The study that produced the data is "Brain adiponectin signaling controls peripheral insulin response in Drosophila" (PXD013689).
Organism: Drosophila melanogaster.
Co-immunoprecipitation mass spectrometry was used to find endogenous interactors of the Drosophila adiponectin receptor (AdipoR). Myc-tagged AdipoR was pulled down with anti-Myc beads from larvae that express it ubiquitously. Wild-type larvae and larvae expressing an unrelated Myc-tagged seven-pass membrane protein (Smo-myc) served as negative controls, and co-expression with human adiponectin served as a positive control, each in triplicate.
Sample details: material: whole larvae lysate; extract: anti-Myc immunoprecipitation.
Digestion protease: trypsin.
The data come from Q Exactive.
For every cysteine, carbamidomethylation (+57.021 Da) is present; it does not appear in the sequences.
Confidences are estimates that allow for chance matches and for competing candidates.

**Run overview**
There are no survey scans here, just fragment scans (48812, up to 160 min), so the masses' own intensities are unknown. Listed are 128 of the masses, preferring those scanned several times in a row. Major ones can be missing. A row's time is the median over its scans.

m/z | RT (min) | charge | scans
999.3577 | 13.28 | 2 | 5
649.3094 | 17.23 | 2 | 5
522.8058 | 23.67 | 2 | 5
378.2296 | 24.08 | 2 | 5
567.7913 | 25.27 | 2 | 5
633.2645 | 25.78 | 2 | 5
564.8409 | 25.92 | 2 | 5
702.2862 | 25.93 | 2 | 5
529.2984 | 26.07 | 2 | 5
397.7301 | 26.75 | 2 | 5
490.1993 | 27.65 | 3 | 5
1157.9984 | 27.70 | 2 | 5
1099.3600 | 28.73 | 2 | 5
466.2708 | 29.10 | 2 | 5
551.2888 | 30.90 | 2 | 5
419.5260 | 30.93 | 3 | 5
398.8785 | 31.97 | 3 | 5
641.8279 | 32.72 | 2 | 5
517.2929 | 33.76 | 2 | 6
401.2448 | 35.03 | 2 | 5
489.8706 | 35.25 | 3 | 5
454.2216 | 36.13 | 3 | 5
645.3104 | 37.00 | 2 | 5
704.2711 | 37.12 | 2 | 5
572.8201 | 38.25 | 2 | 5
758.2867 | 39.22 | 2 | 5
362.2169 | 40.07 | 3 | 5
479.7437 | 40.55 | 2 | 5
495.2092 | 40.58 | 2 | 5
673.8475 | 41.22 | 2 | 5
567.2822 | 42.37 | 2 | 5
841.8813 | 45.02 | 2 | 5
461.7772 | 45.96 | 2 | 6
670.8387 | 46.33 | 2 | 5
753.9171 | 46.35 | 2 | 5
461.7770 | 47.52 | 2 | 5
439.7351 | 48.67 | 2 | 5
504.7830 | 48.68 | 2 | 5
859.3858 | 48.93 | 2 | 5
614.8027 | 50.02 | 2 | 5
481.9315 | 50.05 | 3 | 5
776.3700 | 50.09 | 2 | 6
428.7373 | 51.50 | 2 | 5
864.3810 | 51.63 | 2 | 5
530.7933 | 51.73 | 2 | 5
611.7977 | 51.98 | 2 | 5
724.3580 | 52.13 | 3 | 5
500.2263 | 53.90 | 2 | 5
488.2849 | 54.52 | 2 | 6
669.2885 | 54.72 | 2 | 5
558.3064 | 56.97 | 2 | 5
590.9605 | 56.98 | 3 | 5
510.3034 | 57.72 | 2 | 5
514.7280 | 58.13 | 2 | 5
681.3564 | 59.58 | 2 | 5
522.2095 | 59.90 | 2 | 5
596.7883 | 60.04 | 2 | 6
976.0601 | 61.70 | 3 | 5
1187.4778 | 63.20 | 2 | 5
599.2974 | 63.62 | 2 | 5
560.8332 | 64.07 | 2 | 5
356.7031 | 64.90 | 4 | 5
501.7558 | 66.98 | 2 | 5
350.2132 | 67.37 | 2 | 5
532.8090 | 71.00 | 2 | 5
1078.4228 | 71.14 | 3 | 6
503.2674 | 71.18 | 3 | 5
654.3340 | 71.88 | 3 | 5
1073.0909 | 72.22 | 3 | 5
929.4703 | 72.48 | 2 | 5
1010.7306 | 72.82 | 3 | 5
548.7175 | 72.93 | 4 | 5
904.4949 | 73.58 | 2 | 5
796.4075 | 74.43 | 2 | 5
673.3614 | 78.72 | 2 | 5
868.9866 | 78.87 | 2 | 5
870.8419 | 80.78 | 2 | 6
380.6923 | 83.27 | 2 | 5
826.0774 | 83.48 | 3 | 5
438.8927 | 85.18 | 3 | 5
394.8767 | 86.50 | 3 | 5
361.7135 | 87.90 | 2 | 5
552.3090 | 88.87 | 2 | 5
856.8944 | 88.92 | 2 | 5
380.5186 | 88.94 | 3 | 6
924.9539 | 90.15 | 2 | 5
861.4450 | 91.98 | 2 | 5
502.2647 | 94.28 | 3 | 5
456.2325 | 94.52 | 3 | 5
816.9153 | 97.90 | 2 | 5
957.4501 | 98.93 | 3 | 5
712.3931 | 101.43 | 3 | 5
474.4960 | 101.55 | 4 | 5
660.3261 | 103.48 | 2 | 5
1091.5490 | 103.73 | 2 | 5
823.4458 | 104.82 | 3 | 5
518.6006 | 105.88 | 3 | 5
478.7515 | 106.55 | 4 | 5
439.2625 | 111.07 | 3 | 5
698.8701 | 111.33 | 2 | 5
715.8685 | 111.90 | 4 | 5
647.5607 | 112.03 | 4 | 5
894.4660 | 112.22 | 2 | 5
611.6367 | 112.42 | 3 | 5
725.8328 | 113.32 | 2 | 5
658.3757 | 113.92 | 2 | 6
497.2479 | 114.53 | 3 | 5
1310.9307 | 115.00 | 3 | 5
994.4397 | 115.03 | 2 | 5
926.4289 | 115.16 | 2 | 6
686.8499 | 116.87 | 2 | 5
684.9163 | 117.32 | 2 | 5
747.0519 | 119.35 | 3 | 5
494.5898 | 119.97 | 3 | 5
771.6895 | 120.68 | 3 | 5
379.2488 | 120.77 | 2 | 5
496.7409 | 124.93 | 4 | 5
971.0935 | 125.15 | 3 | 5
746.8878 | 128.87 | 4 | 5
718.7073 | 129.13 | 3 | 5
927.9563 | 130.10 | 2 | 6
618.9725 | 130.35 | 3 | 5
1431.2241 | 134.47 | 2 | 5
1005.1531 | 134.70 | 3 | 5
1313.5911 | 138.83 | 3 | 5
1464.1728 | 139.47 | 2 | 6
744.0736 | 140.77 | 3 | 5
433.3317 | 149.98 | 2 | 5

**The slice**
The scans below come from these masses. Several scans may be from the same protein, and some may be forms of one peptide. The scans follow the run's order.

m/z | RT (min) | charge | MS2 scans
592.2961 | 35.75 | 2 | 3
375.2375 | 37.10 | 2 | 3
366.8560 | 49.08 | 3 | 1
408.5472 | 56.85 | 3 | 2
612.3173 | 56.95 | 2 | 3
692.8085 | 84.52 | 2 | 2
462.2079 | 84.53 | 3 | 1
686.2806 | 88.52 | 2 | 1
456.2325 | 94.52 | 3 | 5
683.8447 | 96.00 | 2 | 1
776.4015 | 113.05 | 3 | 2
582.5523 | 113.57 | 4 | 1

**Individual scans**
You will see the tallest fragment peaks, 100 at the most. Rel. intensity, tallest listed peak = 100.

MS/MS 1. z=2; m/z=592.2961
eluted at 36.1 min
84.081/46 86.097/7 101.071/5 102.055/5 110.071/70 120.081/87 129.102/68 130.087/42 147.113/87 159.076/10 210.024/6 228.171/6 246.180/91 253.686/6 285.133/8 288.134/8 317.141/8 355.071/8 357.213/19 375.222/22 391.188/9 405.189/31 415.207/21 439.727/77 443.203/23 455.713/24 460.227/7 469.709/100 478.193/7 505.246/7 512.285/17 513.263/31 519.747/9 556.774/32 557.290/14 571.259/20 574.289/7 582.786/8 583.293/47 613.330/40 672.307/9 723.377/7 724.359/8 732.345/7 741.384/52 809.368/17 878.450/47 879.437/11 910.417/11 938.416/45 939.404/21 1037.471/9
Fragment matches: 147.113: y1 +K, 246.180: y2 +V, 375.222: y3 +E, 512.285: y4 +H, 613.330: y5 +T, 741.384: y6 +Q, 878.450: y7 +H, 439.727: y7++, 513.263: y8++ +F, 556.774: y9++ +S, 159.076: b2 +AS, 443.203: b4 +FH, 571.259: b5 +Q, 672.307: b6 +T, 809.368: b7 +H, 405.189: b7++, 938.416: b8 +E, 469.709: b8++, 1037.471: b9 +V, 129.102: y1-H2O, 130.087: y1-NH3, 228.171: y2-H2O, 357.213: y3-H2O, 723.377: y6-H2O, 724.359: y6-NH3, 288.134: b3-H2O, 415.207: a4, 910.417: a8, 583.293: prec-H2O++, 285.133: internal FH, 84.081: K-NH3 immonium, 101.071: Q immonium, 102.055: E immonium, 110.071: H immonium, 120.081: F immonium
Top hit: ASFHQTHEVK (confidence 99%)

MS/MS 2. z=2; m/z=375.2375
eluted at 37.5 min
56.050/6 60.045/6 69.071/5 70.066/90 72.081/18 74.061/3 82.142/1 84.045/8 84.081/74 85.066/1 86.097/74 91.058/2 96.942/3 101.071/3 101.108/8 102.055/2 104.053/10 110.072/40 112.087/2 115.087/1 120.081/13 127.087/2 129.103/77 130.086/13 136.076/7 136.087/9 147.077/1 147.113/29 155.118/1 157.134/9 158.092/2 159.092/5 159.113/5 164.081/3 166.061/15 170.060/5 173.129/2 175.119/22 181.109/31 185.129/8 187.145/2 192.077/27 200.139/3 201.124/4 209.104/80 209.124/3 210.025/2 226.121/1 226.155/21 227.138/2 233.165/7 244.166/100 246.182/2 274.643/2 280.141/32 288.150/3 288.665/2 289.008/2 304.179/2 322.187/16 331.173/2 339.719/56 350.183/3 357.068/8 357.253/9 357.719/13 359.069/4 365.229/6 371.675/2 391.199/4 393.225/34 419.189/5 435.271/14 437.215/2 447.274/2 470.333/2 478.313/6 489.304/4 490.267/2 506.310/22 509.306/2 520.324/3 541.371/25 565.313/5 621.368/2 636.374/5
Fragment matches: 147.113: y1 +K, 244.166: y2 +P, 357.253: y3 +L, 470.333: y4 +L, 541.371: y5 +A, 339.719: y6++ +H, 209.104: b2 +AH, 280.141: b3 +A, 393.225: b4 +L, 506.310: b5 +L, 129.103: y1-H2O, 130.086: y1-NH3, 226.155: y2-H2O, 227.138: y2-NH3, 181.109: a2, 365.229: a4, 478.313: a5, 157.134: internal AL-CO, 185.129: internal AL, 322.187: internal HAL, 435.271: internal HALL, 70.066: P immonium, 84.081: K-NH3 immonium, 86.097: L/I immonium, 101.108: K immonium, 110.072: H immonium
Top hit: AHALLPK (confidence 99%)

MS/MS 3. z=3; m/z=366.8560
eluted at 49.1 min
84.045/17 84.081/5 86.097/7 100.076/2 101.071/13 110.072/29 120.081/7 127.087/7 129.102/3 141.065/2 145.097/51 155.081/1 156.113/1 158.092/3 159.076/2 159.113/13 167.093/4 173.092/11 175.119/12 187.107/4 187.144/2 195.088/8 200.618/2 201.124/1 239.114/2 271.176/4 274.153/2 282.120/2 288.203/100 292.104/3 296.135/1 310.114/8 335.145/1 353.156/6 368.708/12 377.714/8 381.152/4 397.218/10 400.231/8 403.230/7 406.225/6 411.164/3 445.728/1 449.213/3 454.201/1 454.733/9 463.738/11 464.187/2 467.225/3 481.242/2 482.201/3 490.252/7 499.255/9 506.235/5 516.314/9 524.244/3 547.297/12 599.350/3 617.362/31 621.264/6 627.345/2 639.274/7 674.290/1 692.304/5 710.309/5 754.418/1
Fragment matches: 175.119: y1 +R, 288.203: y2 +L, 403.230: y3 +D, 516.314: y4 +I, 617.362: y5 +T, 754.418: y6 +H, 377.714: y6++, 406.225: y7++ +G, 463.738: y8++ +D, 499.255: y9++ +A, 173.092: b2 +TA, 482.201: b5 +DGH, 158.092: y1-NH3, 271.176: y2-NH3, 599.350: y5-H2O, 368.708: y6-H2O++, 397.218: y7-H2O++, 454.733: y8-H2O++, 490.252: y9-H2O++, 155.081: b2-H2O, 464.187: b5-H2O, 145.097: a2, 454.201: a5, 167.093: internal GH-CO, 195.088: internal GH, 239.114: internal HT, 296.135: internal GHT, 310.114: internal DGH, 381.152: internal ADGH, 411.164: internal DGHT, 467.225: internal HTID, 86.097: L/I immonium, 110.072: H immonium
Top hit: TADGHTIDLR (confidence 99%)

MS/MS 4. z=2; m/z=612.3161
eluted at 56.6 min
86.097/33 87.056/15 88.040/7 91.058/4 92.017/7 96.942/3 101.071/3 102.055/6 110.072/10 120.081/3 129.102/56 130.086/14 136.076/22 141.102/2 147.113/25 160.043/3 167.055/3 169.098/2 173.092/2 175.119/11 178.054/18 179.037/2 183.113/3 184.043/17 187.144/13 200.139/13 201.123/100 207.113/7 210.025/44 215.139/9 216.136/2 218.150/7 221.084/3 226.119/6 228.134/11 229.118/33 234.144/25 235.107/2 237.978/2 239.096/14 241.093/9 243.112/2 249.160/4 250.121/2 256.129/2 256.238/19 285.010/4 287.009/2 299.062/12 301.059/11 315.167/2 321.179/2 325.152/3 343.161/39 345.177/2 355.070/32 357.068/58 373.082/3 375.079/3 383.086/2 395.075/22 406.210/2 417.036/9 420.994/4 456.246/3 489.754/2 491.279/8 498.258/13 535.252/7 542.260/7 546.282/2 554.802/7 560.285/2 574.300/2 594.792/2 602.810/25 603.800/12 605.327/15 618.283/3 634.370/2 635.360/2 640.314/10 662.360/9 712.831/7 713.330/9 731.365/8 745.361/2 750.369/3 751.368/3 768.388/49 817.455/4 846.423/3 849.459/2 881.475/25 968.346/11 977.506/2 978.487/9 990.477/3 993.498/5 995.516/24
Fragment matches: 147.113: y1 +K, 234.144: y2 +S, 491.279: y4 +KE, 605.327: y5 +N, 768.388: y6 +Y, 881.475: y7 +L, 995.516: y8 +N, 498.258: y8++, 554.802: y9++ +L, 229.118: b2 +DL, 343.161: b3 +N, 456.246: b4 +L, 990.477: b8, 129.102: y1-H2O, 130.086: y1-NH3, 216.136: y2-H2O, 345.177: y3-H2O, 750.369: y6-H2O, 751.368: y6-NH3, 977.506: y8-H2O, 978.487: y8-NH3, 489.754: y8-NH3++, 546.282: y9-NH3++, 325.152: b3-H2O, 88.040: a1, 201.123: a2, 315.167: a3, 603.800: prec-NH3++, 200.139: internal LN-CO, 228.134: internal LN, 406.210: internal YNK, 535.252: internal YNKE, 86.097: L/I immonium, 87.056: N immonium, 102.055: E immonium, 136.076: Y immonium
Top hit: DLNLYNKESK (confidence 99%)

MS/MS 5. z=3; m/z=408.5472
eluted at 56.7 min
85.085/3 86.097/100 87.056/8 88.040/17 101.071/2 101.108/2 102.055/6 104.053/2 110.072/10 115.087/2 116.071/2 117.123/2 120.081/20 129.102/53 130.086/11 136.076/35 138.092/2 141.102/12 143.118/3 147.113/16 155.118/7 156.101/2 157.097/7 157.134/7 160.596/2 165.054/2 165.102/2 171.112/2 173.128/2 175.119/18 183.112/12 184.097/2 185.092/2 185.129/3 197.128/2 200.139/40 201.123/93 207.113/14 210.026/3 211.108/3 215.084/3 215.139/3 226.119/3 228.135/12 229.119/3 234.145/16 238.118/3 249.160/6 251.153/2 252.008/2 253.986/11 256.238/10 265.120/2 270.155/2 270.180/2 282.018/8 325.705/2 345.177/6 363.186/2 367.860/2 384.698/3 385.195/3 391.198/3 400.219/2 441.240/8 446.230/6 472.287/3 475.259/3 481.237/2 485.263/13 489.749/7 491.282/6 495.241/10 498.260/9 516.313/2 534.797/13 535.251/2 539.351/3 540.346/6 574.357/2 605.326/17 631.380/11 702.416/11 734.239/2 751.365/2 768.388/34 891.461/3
The same neutral mass as scan 4, in a different charge state and at about the same time. Recurring here: scan 4's b2, y1, y2, y4, y5, y6 and y8++.
Fragment matches: 147.113: y1 +K, 234.145: y2 +S, 363.186: y3 +E, 491.282: y4 +K, 605.326: y5 +N, 768.388: y6 +Y, 384.698: y6++, 441.240: y7++ +L, 498.260: y8++ +N, 229.119: b2 +DL, 129.102: y1-H2O, 130.086: y1-NH3, 345.177: y3-H2O, 751.365: y6-NH3, 489.749: y8-NH3++, 211.108: b2-H2O, 88.040: a1, 201.123: a2, 200.139: internal LN-CO, 228.135: internal LN, 391.198: internal NLY, 535.251: internal YNKE, 86.097: L/I immonium, 87.056: N immonium, 101.108: K immonium, 102.055: E immonium, 136.076: Y immonium
Top hit: DLNLYNKESK (confidence 99%)

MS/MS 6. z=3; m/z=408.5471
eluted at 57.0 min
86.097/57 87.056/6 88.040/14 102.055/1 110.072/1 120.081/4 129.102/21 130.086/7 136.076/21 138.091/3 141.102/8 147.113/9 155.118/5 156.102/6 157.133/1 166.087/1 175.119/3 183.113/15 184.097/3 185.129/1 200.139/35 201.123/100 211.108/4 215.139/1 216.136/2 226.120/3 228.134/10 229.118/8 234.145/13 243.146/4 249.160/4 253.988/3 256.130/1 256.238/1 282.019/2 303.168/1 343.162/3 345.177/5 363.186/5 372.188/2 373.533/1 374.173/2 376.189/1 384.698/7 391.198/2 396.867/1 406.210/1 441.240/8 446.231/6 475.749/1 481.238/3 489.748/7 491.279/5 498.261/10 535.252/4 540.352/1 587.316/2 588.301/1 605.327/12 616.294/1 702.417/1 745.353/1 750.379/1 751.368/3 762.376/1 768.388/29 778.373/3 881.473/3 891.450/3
The same precursor as scan 5 and at about the same time. The peaks in common include scan 5's y2, y3, y4, y5, y6, y6++, y7++ and y8++.
Fragment matches: 147.113: y1 +K, 234.145: y2 +S, 363.186: y3 +E, 491.279: y4 +K, 605.327: y5 +N, 303.168: y5++, 768.388: y6 +Y, 384.698: y6++, 881.473: y7 +L, 441.240: y7++, 498.261: y8++ +N, 229.118: b2 +DL, 343.162: b3 +N, 129.102: y1-H2O, 130.086: y1-NH3, 216.136: y2-H2O, 345.177: y3-H2O, 587.316: y5-H2O, 588.301: y5-NH3, 750.379: y6-H2O, 751.368: y6-NH3, 489.748: y8-NH3++, 211.108: b2-H2O, 88.040: a1, 201.123: a2, 200.139: internal LN-CO, 228.134: internal LN, 243.146: internal NK, 372.188: internal NKE, 391.198: internal NLY, 406.210: internal YNK, 535.252: internal YNKE, 86.097: L/I immonium, 87.056: N immonium, 102.055: E immonium, 136.076: Y immonium
Top hit: DLNLYNKESK (confidence 99%)

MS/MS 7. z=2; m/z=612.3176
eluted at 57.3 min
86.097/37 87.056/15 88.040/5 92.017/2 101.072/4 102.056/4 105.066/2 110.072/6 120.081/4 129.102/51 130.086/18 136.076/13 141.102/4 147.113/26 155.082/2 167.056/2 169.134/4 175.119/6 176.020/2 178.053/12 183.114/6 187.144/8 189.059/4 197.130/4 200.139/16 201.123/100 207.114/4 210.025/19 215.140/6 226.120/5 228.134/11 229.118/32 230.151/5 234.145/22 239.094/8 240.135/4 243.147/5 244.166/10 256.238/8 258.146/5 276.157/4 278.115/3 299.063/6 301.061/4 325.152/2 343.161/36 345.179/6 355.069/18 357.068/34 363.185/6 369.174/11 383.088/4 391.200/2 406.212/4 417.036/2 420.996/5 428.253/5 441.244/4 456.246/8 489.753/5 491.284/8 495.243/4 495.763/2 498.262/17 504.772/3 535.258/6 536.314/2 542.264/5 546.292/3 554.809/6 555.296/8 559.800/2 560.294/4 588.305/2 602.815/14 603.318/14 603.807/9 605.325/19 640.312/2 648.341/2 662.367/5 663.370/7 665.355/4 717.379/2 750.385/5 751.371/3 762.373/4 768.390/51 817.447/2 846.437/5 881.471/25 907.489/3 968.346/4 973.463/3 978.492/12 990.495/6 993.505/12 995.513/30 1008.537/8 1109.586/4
Same neutral mass as scan 5, at another charge. Shared peaks include scan 5's y1, y2, y3, y4, y5, y6, y7++ and y8++.
Fragment matches: 147.113: y1 +K, 234.145: y2 +S, 363.185: y3 +E, 491.284: y4 +K, 605.325: y5 +N, 768.390: y6 +Y, 881.471: y7 +L, 441.244: y7++, 995.513: y8 +N, 498.262: y8++, 554.809: y9++ +L, 229.118: b2 +DL, 343.161: b3 +N, 456.246: b4 +L, 990.495: b8, 129.102: y1-H2O, 130.086: y1-NH3, 345.179: y3-H2O, 588.305: y5-NH3, 750.385: y6-H2O, 751.371: y6-NH3, 978.492: y8-NH3, 489.753: y8-NH3++, 546.292: y9-NH3++, 325.152: b3-H2O, 973.463: b8-NH3, 88.040: a1, 201.123: a2, 428.253: a4, 603.318: prec-H2O++, 603.807: prec-NH3++, 200.139: internal LN-CO, 228.134: internal LN, 230.151: internal KE-CO, 240.135: internal KE-H2O, 243.147: internal NK, 258.146: internal KE, 278.115: internal YN, 391.200: internal NLY, 406.212: internal YNK, 86.097: L/I immonium, 87.056: N immonium, 102.056: E immonium, 136.076: Y immonium
Top hit: DLNLYNKESK (confidence 99%)

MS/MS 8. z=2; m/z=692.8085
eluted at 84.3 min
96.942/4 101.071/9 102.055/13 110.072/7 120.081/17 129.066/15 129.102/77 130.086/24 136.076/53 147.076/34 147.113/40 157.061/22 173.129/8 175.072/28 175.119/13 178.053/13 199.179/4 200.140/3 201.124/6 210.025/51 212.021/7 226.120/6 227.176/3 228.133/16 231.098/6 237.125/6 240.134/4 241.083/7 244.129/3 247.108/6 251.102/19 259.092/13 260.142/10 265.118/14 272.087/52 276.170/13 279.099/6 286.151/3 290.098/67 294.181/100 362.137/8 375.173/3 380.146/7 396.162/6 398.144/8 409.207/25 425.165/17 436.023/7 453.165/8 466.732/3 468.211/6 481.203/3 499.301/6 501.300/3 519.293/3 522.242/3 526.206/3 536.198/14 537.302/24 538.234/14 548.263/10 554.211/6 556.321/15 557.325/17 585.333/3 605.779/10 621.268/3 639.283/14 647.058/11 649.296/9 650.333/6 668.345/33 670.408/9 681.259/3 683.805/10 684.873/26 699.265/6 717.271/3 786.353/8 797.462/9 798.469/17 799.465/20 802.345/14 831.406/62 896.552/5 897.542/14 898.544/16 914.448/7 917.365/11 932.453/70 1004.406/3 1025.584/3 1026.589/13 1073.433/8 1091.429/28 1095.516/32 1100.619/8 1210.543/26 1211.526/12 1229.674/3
Fragment matches: 147.113: y1 +K, 294.181: y2 +F, 409.207: y3 +D, 537.302: y4 +K, 668.345: y5 +M, 831.406: y6 +Y, 932.453: y7 +T, 466.732: y7++, 1095.516: y8 +Y, 548.263: y8++, 1210.543: y9 +D, 605.779: y9++, 649.296: y10++ +S, 175.072: b2 +SS, 290.098: b3 +D, 453.165: b4 +Y, 554.211: b5 +T, 717.271: b6 +Y, 1091.429: b9 +MKD, 129.102: y1-H2O, 130.086: y1-NH3, 276.170: y2-H2O, 519.293: y4-H2O, 650.333: y5-H2O, 914.448: y7-H2O, 157.061: b2-H2O, 272.087: b3-H2O, 536.198: b5-H2O, 699.265: b6-H2O, 1073.433: b9-H2O, 147.076: a2, 425.165: a4, 683.805: prec-H2O++, 237.125: internal YT-CO, 244.129: internal KD, 247.108: internal YT-H2O, 251.102: internal DY-CO, 260.142: internal MK, 265.118: internal YT, 279.099: internal DY, 362.137: internal DYT-H2O, 380.146: internal DYT, 538.234: internal YMKD, 120.081: F immonium, 136.076: Y immonium
Top hit: SSDYTYMKDFK (confidence 99%)

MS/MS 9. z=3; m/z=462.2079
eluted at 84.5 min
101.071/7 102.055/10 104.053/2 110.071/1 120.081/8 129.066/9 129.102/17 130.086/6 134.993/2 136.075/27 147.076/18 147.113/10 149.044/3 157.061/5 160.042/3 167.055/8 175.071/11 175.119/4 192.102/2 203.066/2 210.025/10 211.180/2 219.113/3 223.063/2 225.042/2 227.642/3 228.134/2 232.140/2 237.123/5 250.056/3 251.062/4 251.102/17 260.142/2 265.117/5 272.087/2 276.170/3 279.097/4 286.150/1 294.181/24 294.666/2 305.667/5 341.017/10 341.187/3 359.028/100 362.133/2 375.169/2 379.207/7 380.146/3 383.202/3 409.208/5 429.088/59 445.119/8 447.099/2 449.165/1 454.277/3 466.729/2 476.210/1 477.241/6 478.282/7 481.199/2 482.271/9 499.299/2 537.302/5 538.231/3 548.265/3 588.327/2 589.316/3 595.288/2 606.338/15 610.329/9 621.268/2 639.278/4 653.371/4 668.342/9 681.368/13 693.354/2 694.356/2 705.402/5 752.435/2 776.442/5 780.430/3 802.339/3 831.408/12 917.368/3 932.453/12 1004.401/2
Same neutral mass as scan 8, at another charge and at about the same time. The peaks in common include scan 8's y2, y3, y4, y5, y6, y7, y7++ and y8++.
Fragment matches: 147.113: y1 +K, 294.181: y2 +F, 409.208: y3 +D, 537.302: y4 +K, 668.342: y5 +M, 831.408: y6 +Y, 932.453: y7 +T, 466.729: y7++, 548.265: y8++ +Y, 175.071: b2 +SS, 129.102: y1-H2O, 130.086: y1-NH3, 276.170: y2-H2O, 157.061: b2-H2O, 272.087: b3-H2O, 147.076: a2, 362.133: internal DYT-H2O, 375.169: internal MKD, 380.146: internal DYT, 538.231: internal YMKD, 104.053: M immonium, 120.081: F immonium, 136.075: Y immonium
Top hit: SSDYTYMKDFK (confidence 99%)
Likely interfering peptide: REPVQAVQVFGR, charge 3, m/z 462.59; its peaks: 175.119: y1, 232.140: y2, 286.150: b2, 379.207: y3, 383.202: b3, 482.271: b4, 606.338: y5, 610.329: b5, 681.368: b6, 705.402: y6, 776.442: y7, 780.430: b7

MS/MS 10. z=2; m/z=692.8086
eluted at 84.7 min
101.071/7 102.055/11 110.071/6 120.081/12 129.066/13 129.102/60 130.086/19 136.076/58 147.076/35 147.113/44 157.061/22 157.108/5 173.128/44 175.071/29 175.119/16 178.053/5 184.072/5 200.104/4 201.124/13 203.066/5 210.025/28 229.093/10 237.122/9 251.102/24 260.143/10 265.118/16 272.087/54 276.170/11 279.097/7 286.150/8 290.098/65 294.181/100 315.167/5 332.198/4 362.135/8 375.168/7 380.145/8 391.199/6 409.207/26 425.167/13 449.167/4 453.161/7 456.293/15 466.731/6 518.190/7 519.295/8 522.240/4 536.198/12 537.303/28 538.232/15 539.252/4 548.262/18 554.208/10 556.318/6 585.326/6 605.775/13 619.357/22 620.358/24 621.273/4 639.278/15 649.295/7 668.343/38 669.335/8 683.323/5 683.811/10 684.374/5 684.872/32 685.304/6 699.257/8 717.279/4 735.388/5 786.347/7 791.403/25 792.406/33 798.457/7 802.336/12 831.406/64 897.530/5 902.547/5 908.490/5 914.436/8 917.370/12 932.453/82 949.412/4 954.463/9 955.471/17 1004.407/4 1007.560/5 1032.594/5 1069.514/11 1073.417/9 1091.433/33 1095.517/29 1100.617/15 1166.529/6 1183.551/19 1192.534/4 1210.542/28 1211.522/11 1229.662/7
Same precursor as scan 8 and at about the same time. Shared peaks include that scan's y6, y7, y7++, y8, y8++, y9, y9++ and y10++.
Fragment matches: 147.113: y1 +K, 294.181: y2 +F, 409.207: y3 +D, 537.303: y4 +K, 668.343: y5 +M, 831.406: y6 +Y, 932.453: y7 +T, 466.731: y7++, 1095.517: y8 +Y, 548.262: y8++, 1210.542: y9 +D, 605.775: y9++, 649.295: y10++ +S, 175.071: b2 +SS, 290.098: b3 +D, 453.161: b4 +Y, 554.208: b5 +T, 1091.433: b9, 129.102: y1-H2O, 130.086: y1-NH3, 276.170: y2-H2O, 391.199: y3-H2O, 519.295: y4-H2O, 914.436: y7-H2O, 539.252: y8-H2O++, 1192.534: y9-H2O, 157.061: b2-H2O, 272.087: b3-H2O, 536.198: b5-H2O, 699.257: b6-H2O, 1073.417: b9-H2O, 147.076: a2, 425.167: a4, 203.066: internal SD, 237.122: internal YT-CO, 251.102: internal DY-CO, 260.143: internal MK, 265.118: internal YT, 279.097: internal DY, 362.135: internal DYT-H2O, 375.168: internal MKD, 380.145: internal DYT, 522.240: internal MKDF, 538.232: internal YMKD, 120.081: F immonium, 136.076: Y immonium
Top hit: SSDYTYMKDFK (confidence 99%)
Likely interfering peptide: REPVQAVQVFGR, charge 2, m/z 693.39; its peaks: 175.119: y1, 286.150: b2, 908.490: b8, 1007.560: b9, 1100.617: y10, 1229.662: y11

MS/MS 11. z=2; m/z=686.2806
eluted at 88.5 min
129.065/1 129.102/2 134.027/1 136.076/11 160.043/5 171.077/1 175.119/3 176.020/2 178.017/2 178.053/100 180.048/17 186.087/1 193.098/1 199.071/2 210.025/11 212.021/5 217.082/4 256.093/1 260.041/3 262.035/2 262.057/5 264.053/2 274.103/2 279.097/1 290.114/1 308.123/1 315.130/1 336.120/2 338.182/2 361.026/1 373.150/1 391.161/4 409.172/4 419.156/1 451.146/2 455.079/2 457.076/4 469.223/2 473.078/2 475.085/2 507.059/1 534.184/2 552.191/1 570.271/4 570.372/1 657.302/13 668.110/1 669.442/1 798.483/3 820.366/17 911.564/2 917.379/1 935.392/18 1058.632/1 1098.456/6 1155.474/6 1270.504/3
Fragment matches: 175.119: y1 +R, 338.182: y2 +Y, 469.223: y3 +M, 570.271: y4 +T, 657.302: y5 +S, 820.366: y6 +Y, 935.392: y7 +D, 1098.456: y8 +Y, 1155.474: y9 +G, 1270.504: y10 +N[+0.9840], 217.082: b2 +TN[+0.9840], 274.103: b3 +G, 552.191: b5 +YD, 917.379: y7-H2O, 199.071: b2-H2O, 256.093: b3-H2O, 419.156: b4-H2O, 534.184: b5-H2O, 336.120: internal N[+0.9840]GY, 451.146: internal N[+0.9840]GYD, 136.076: Y immonium
Top hit: TN[+0.9840]GYDYSTMYR (confidence 99%)

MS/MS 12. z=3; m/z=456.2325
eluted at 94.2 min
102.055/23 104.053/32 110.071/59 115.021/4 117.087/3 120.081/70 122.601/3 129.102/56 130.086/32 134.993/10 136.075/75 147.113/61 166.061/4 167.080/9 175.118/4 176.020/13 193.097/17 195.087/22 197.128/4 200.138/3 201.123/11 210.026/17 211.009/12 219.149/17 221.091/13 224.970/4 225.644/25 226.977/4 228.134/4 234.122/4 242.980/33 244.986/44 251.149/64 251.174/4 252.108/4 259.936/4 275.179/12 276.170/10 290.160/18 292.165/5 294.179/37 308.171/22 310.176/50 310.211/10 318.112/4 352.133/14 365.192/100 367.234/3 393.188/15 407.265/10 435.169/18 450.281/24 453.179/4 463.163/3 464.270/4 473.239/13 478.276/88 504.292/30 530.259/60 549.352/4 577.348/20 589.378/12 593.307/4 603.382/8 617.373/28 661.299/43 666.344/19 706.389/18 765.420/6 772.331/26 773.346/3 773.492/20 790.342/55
Fragment matches: 147.113: y1 +K, 310.176: y2 +Y, 473.239: y3 +Y, 530.259: y4 +G, 661.299: y5 +M, 790.342: y6 +E, 251.149: b2 +IH, 365.192: b3 +N, 478.276: b4 +I, 577.348: b5 +V, 706.389: b6 +E, 129.102: y1-H2O, 130.086: y1-NH3, 292.165: y2-H2O, 772.331: y6-H2O, 450.281: a4, 549.352: a5, 193.097: internal GY-CO, 200.138: internal NI-CO, 221.091: internal GY, 228.134: internal NI, 252.108: internal HN, 318.112: internal EMG, 352.133: internal MGY, 102.055: E immonium, 104.053: M immonium, 110.071: H immonium, 136.075: Y immonium
Top hit: IHNIVEMGYYK (confidence 99%)

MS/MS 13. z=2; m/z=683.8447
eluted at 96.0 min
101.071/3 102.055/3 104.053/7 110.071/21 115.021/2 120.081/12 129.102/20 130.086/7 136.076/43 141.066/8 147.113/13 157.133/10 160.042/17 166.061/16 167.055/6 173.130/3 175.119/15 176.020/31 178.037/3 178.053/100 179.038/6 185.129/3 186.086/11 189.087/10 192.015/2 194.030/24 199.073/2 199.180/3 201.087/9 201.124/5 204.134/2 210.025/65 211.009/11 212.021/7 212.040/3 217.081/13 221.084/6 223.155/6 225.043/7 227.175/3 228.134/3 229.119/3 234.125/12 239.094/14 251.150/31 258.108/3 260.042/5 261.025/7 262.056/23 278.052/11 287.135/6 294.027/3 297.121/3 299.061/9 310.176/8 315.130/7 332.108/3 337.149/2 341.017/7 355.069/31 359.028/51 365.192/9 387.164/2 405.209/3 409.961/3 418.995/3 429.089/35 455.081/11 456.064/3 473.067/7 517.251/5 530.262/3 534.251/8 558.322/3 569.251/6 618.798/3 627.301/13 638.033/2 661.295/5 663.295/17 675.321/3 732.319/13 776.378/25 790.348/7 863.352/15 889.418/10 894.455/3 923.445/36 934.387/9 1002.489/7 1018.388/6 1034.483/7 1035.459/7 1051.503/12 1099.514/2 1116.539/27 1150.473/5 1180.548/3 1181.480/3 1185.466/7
The same neutral mass as scan 12, in a different charge state, but 2 min later. Recurring here: that scan's b2, b3, y1, y2, y4, y5 and y6.
Fragment matches: 147.113: y1 +K, 310.176: y2 +Y, 530.262: y4 +GY, 661.295: y5 +M, 790.348: y6 +E, 889.418: y7 +V, 1002.489: y8 +I, 1116.539: y9 +N, 627.301: y10++ +H, 251.150: b2 +IH, 365.192: b3 +N, 894.455: b8, 129.102: y1-H2O, 130.086: y1-NH3, 387.164: y6-NH3++, 1099.514: y9-NH3, 618.798: y10-NH3++, 223.155: a2, 675.321: prec-NH3++, 102.055: E immonium, 104.053: M immonium, 110.071: H immonium, 136.076: Y immonium
Top hit: IHNIVEMGYYK (confidence 99%)

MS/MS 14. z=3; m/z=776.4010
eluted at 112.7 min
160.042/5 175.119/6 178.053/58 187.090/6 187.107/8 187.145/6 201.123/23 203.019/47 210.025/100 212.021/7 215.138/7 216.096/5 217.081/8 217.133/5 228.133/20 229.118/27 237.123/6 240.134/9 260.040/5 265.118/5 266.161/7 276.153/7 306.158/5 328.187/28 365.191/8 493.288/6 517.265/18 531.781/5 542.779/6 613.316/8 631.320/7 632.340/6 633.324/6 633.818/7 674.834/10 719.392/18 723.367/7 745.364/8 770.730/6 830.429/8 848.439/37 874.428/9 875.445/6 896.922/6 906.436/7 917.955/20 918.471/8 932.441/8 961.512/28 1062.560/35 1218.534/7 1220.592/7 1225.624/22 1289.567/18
Fragment matches: 276.153: y2 +EK, 719.392: y6, 848.439: y7 +E, 961.512: y8 +I, 1062.560: y9 +T, 531.781: y9++, 1225.624: y10 +Y, 613.316: y10++, 745.364: y12++ +YT, 917.955: y15++ +PFT, 228.133: b2 +LN, 365.191: b3 +H, 493.288: b4 +K, 633.324: b10++, 830.429: y7-H2O, 542.779: b9-H2O++, 674.834: b11-H2O++, 770.730: prec-NH3+++
Top hit: LNHKPFTYTYTIESEKVEK (confidence 99%)

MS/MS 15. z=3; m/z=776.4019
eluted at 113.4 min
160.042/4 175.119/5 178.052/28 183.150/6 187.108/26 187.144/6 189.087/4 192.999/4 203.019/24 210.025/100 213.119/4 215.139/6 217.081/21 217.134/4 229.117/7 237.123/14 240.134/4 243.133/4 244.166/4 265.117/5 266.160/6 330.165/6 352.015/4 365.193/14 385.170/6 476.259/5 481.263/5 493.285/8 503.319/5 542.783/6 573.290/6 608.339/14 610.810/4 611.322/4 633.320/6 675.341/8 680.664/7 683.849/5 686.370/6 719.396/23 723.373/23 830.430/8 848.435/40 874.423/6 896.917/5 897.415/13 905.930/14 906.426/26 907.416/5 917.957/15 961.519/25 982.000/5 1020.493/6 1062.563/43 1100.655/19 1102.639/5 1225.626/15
The same precursor as scan 14. Shared peaks include that scan's b4, b10++, y6, y7, y8, y9, y10 and y15++.
Fragment matches: 503.319: y4, 719.396: y6 +SE, 848.435: y7 +E, 961.519: y8 +I, 481.263: y8++, 1062.563: y9 +T, 1225.626: y10 +Y, 917.957: y15++, 982.000: y16++ +K, 365.193: b3 +LNH, 493.285: b4 +K, 633.320: b10++, 683.849: b11++ +T, 830.430: y7-H2O, 476.259: b4-NH3, 542.783: b9-H2O++, 330.165: internal IES
Top hit: LNHKPFTYTYTIESEKVEK (confidence 90%)

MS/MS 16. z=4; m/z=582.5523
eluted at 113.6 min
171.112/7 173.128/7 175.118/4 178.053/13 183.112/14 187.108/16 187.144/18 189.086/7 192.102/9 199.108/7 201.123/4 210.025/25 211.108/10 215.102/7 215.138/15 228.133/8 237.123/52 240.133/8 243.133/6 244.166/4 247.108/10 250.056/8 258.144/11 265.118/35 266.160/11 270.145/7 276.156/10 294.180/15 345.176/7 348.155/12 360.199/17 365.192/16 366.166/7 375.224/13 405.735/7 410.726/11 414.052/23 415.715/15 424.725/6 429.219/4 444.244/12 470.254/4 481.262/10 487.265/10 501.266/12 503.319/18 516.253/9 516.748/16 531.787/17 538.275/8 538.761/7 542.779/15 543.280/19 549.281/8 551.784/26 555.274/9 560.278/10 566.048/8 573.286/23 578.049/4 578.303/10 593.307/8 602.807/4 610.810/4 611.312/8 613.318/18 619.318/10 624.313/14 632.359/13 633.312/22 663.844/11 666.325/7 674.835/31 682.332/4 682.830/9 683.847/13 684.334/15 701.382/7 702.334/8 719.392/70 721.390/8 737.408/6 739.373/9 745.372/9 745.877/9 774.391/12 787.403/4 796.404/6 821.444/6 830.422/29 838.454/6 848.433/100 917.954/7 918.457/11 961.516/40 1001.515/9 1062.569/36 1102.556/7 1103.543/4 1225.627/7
Same neutral mass as scan 14, at another charge. The peaks in common include scan 14's y7, y8, y9, y9++, y10, y10++, y12++ and y15++.
Fragment matches: 276.156: y2 +EK, 375.224: y3 +V, 503.319: y4 +K, 632.359: y5 +E, 719.392: y6 +S, 360.199: y6++, 848.433: y7 +E, 424.725: y7++, 961.516: y8 +I, 481.262: y8++, 1062.569: y9 +T, 531.787: y9++, 1225.627: y10 +Y, 613.318: y10++, 663.844: y11++ +T, 745.372: y12++ +Y, 917.954: y15++ +PFT, 228.133: b2 +LN, 365.192: b3 +H, 737.408: b6 +KPF, 838.454: b7 +T, 1001.515: b8 +Y, 501.266: b8++, 1102.556: b9 +T, 551.784: b9++, 633.312: b10++ +Y, 683.847: b11++ +T, 258.144: y2-H2O, 701.382: y6-H2O, 830.422: y7-H2O, 415.715: y7-H2O++, 211.108: b2-NH3, 410.726: b7-H2O++, 542.779: b9-H2O++, 624.313: b10-H2O++, 674.835: b11-H2O++, 578.049: prec-H2O++++, 187.144: internal TI-CO, 215.138: internal TI, 237.123: internal TY-CO, 243.133: internal IE, 247.108: internal TY-H2O, 265.118: internal TY, 266.160: internal HK, 345.176: internal SEK, 348.155: internal TYT-H2O, 366.166: internal TYT, 444.244: internal SEKV, 543.280: b9-H2O++ isotope, 578.303: prec-H2O++++ isotope, 745.877: y12++ isotope, 918.457: y15++ isotope
Top hit: LNHKPFTYTYTIESEKVEK (confidence 99%)

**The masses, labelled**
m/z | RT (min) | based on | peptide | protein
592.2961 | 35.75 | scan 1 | ASFHQTHEVK | Lsp1beta
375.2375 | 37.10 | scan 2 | AHALLPK | Lsp1beta (or a close relative)
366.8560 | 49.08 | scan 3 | TADGHTIDLR | Lsp1beta
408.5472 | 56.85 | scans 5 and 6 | DLNLYNKESK | Lsp1beta
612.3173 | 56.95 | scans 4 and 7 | DLNLYNKESK | Lsp1beta
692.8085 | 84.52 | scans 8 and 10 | SSDYTYMKDFK | Lsp1beta
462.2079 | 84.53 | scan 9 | SSDYTYMKDFK | Lsp1beta
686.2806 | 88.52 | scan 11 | TN[+0.9840]GYDYSTMYR | Lsp1beta
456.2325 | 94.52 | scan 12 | IHNIVEMGYYK | Lsp1beta
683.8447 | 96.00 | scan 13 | IHNIVEMGYYK | Lsp1beta
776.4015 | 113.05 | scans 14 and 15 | LNHKPFTYTYTIESEKVEK | Lsp1beta
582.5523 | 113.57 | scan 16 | LNHKPFTYTYTIESEKVEK | Lsp1beta

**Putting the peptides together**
- Scans 1, 2, 3, 4, 5, 6, 7, 8, 9, 10, 11, 12, 13, 14, 15 and 16: 8 peptides of Larval serum protein 1 beta chain (Lsp1beta, P11996). These scans cover residues 17-26, 85-91, 202-223, 277-286, 403-423 and 565-583 of its 789 residues. 1 of the peptides could also come from a close relative.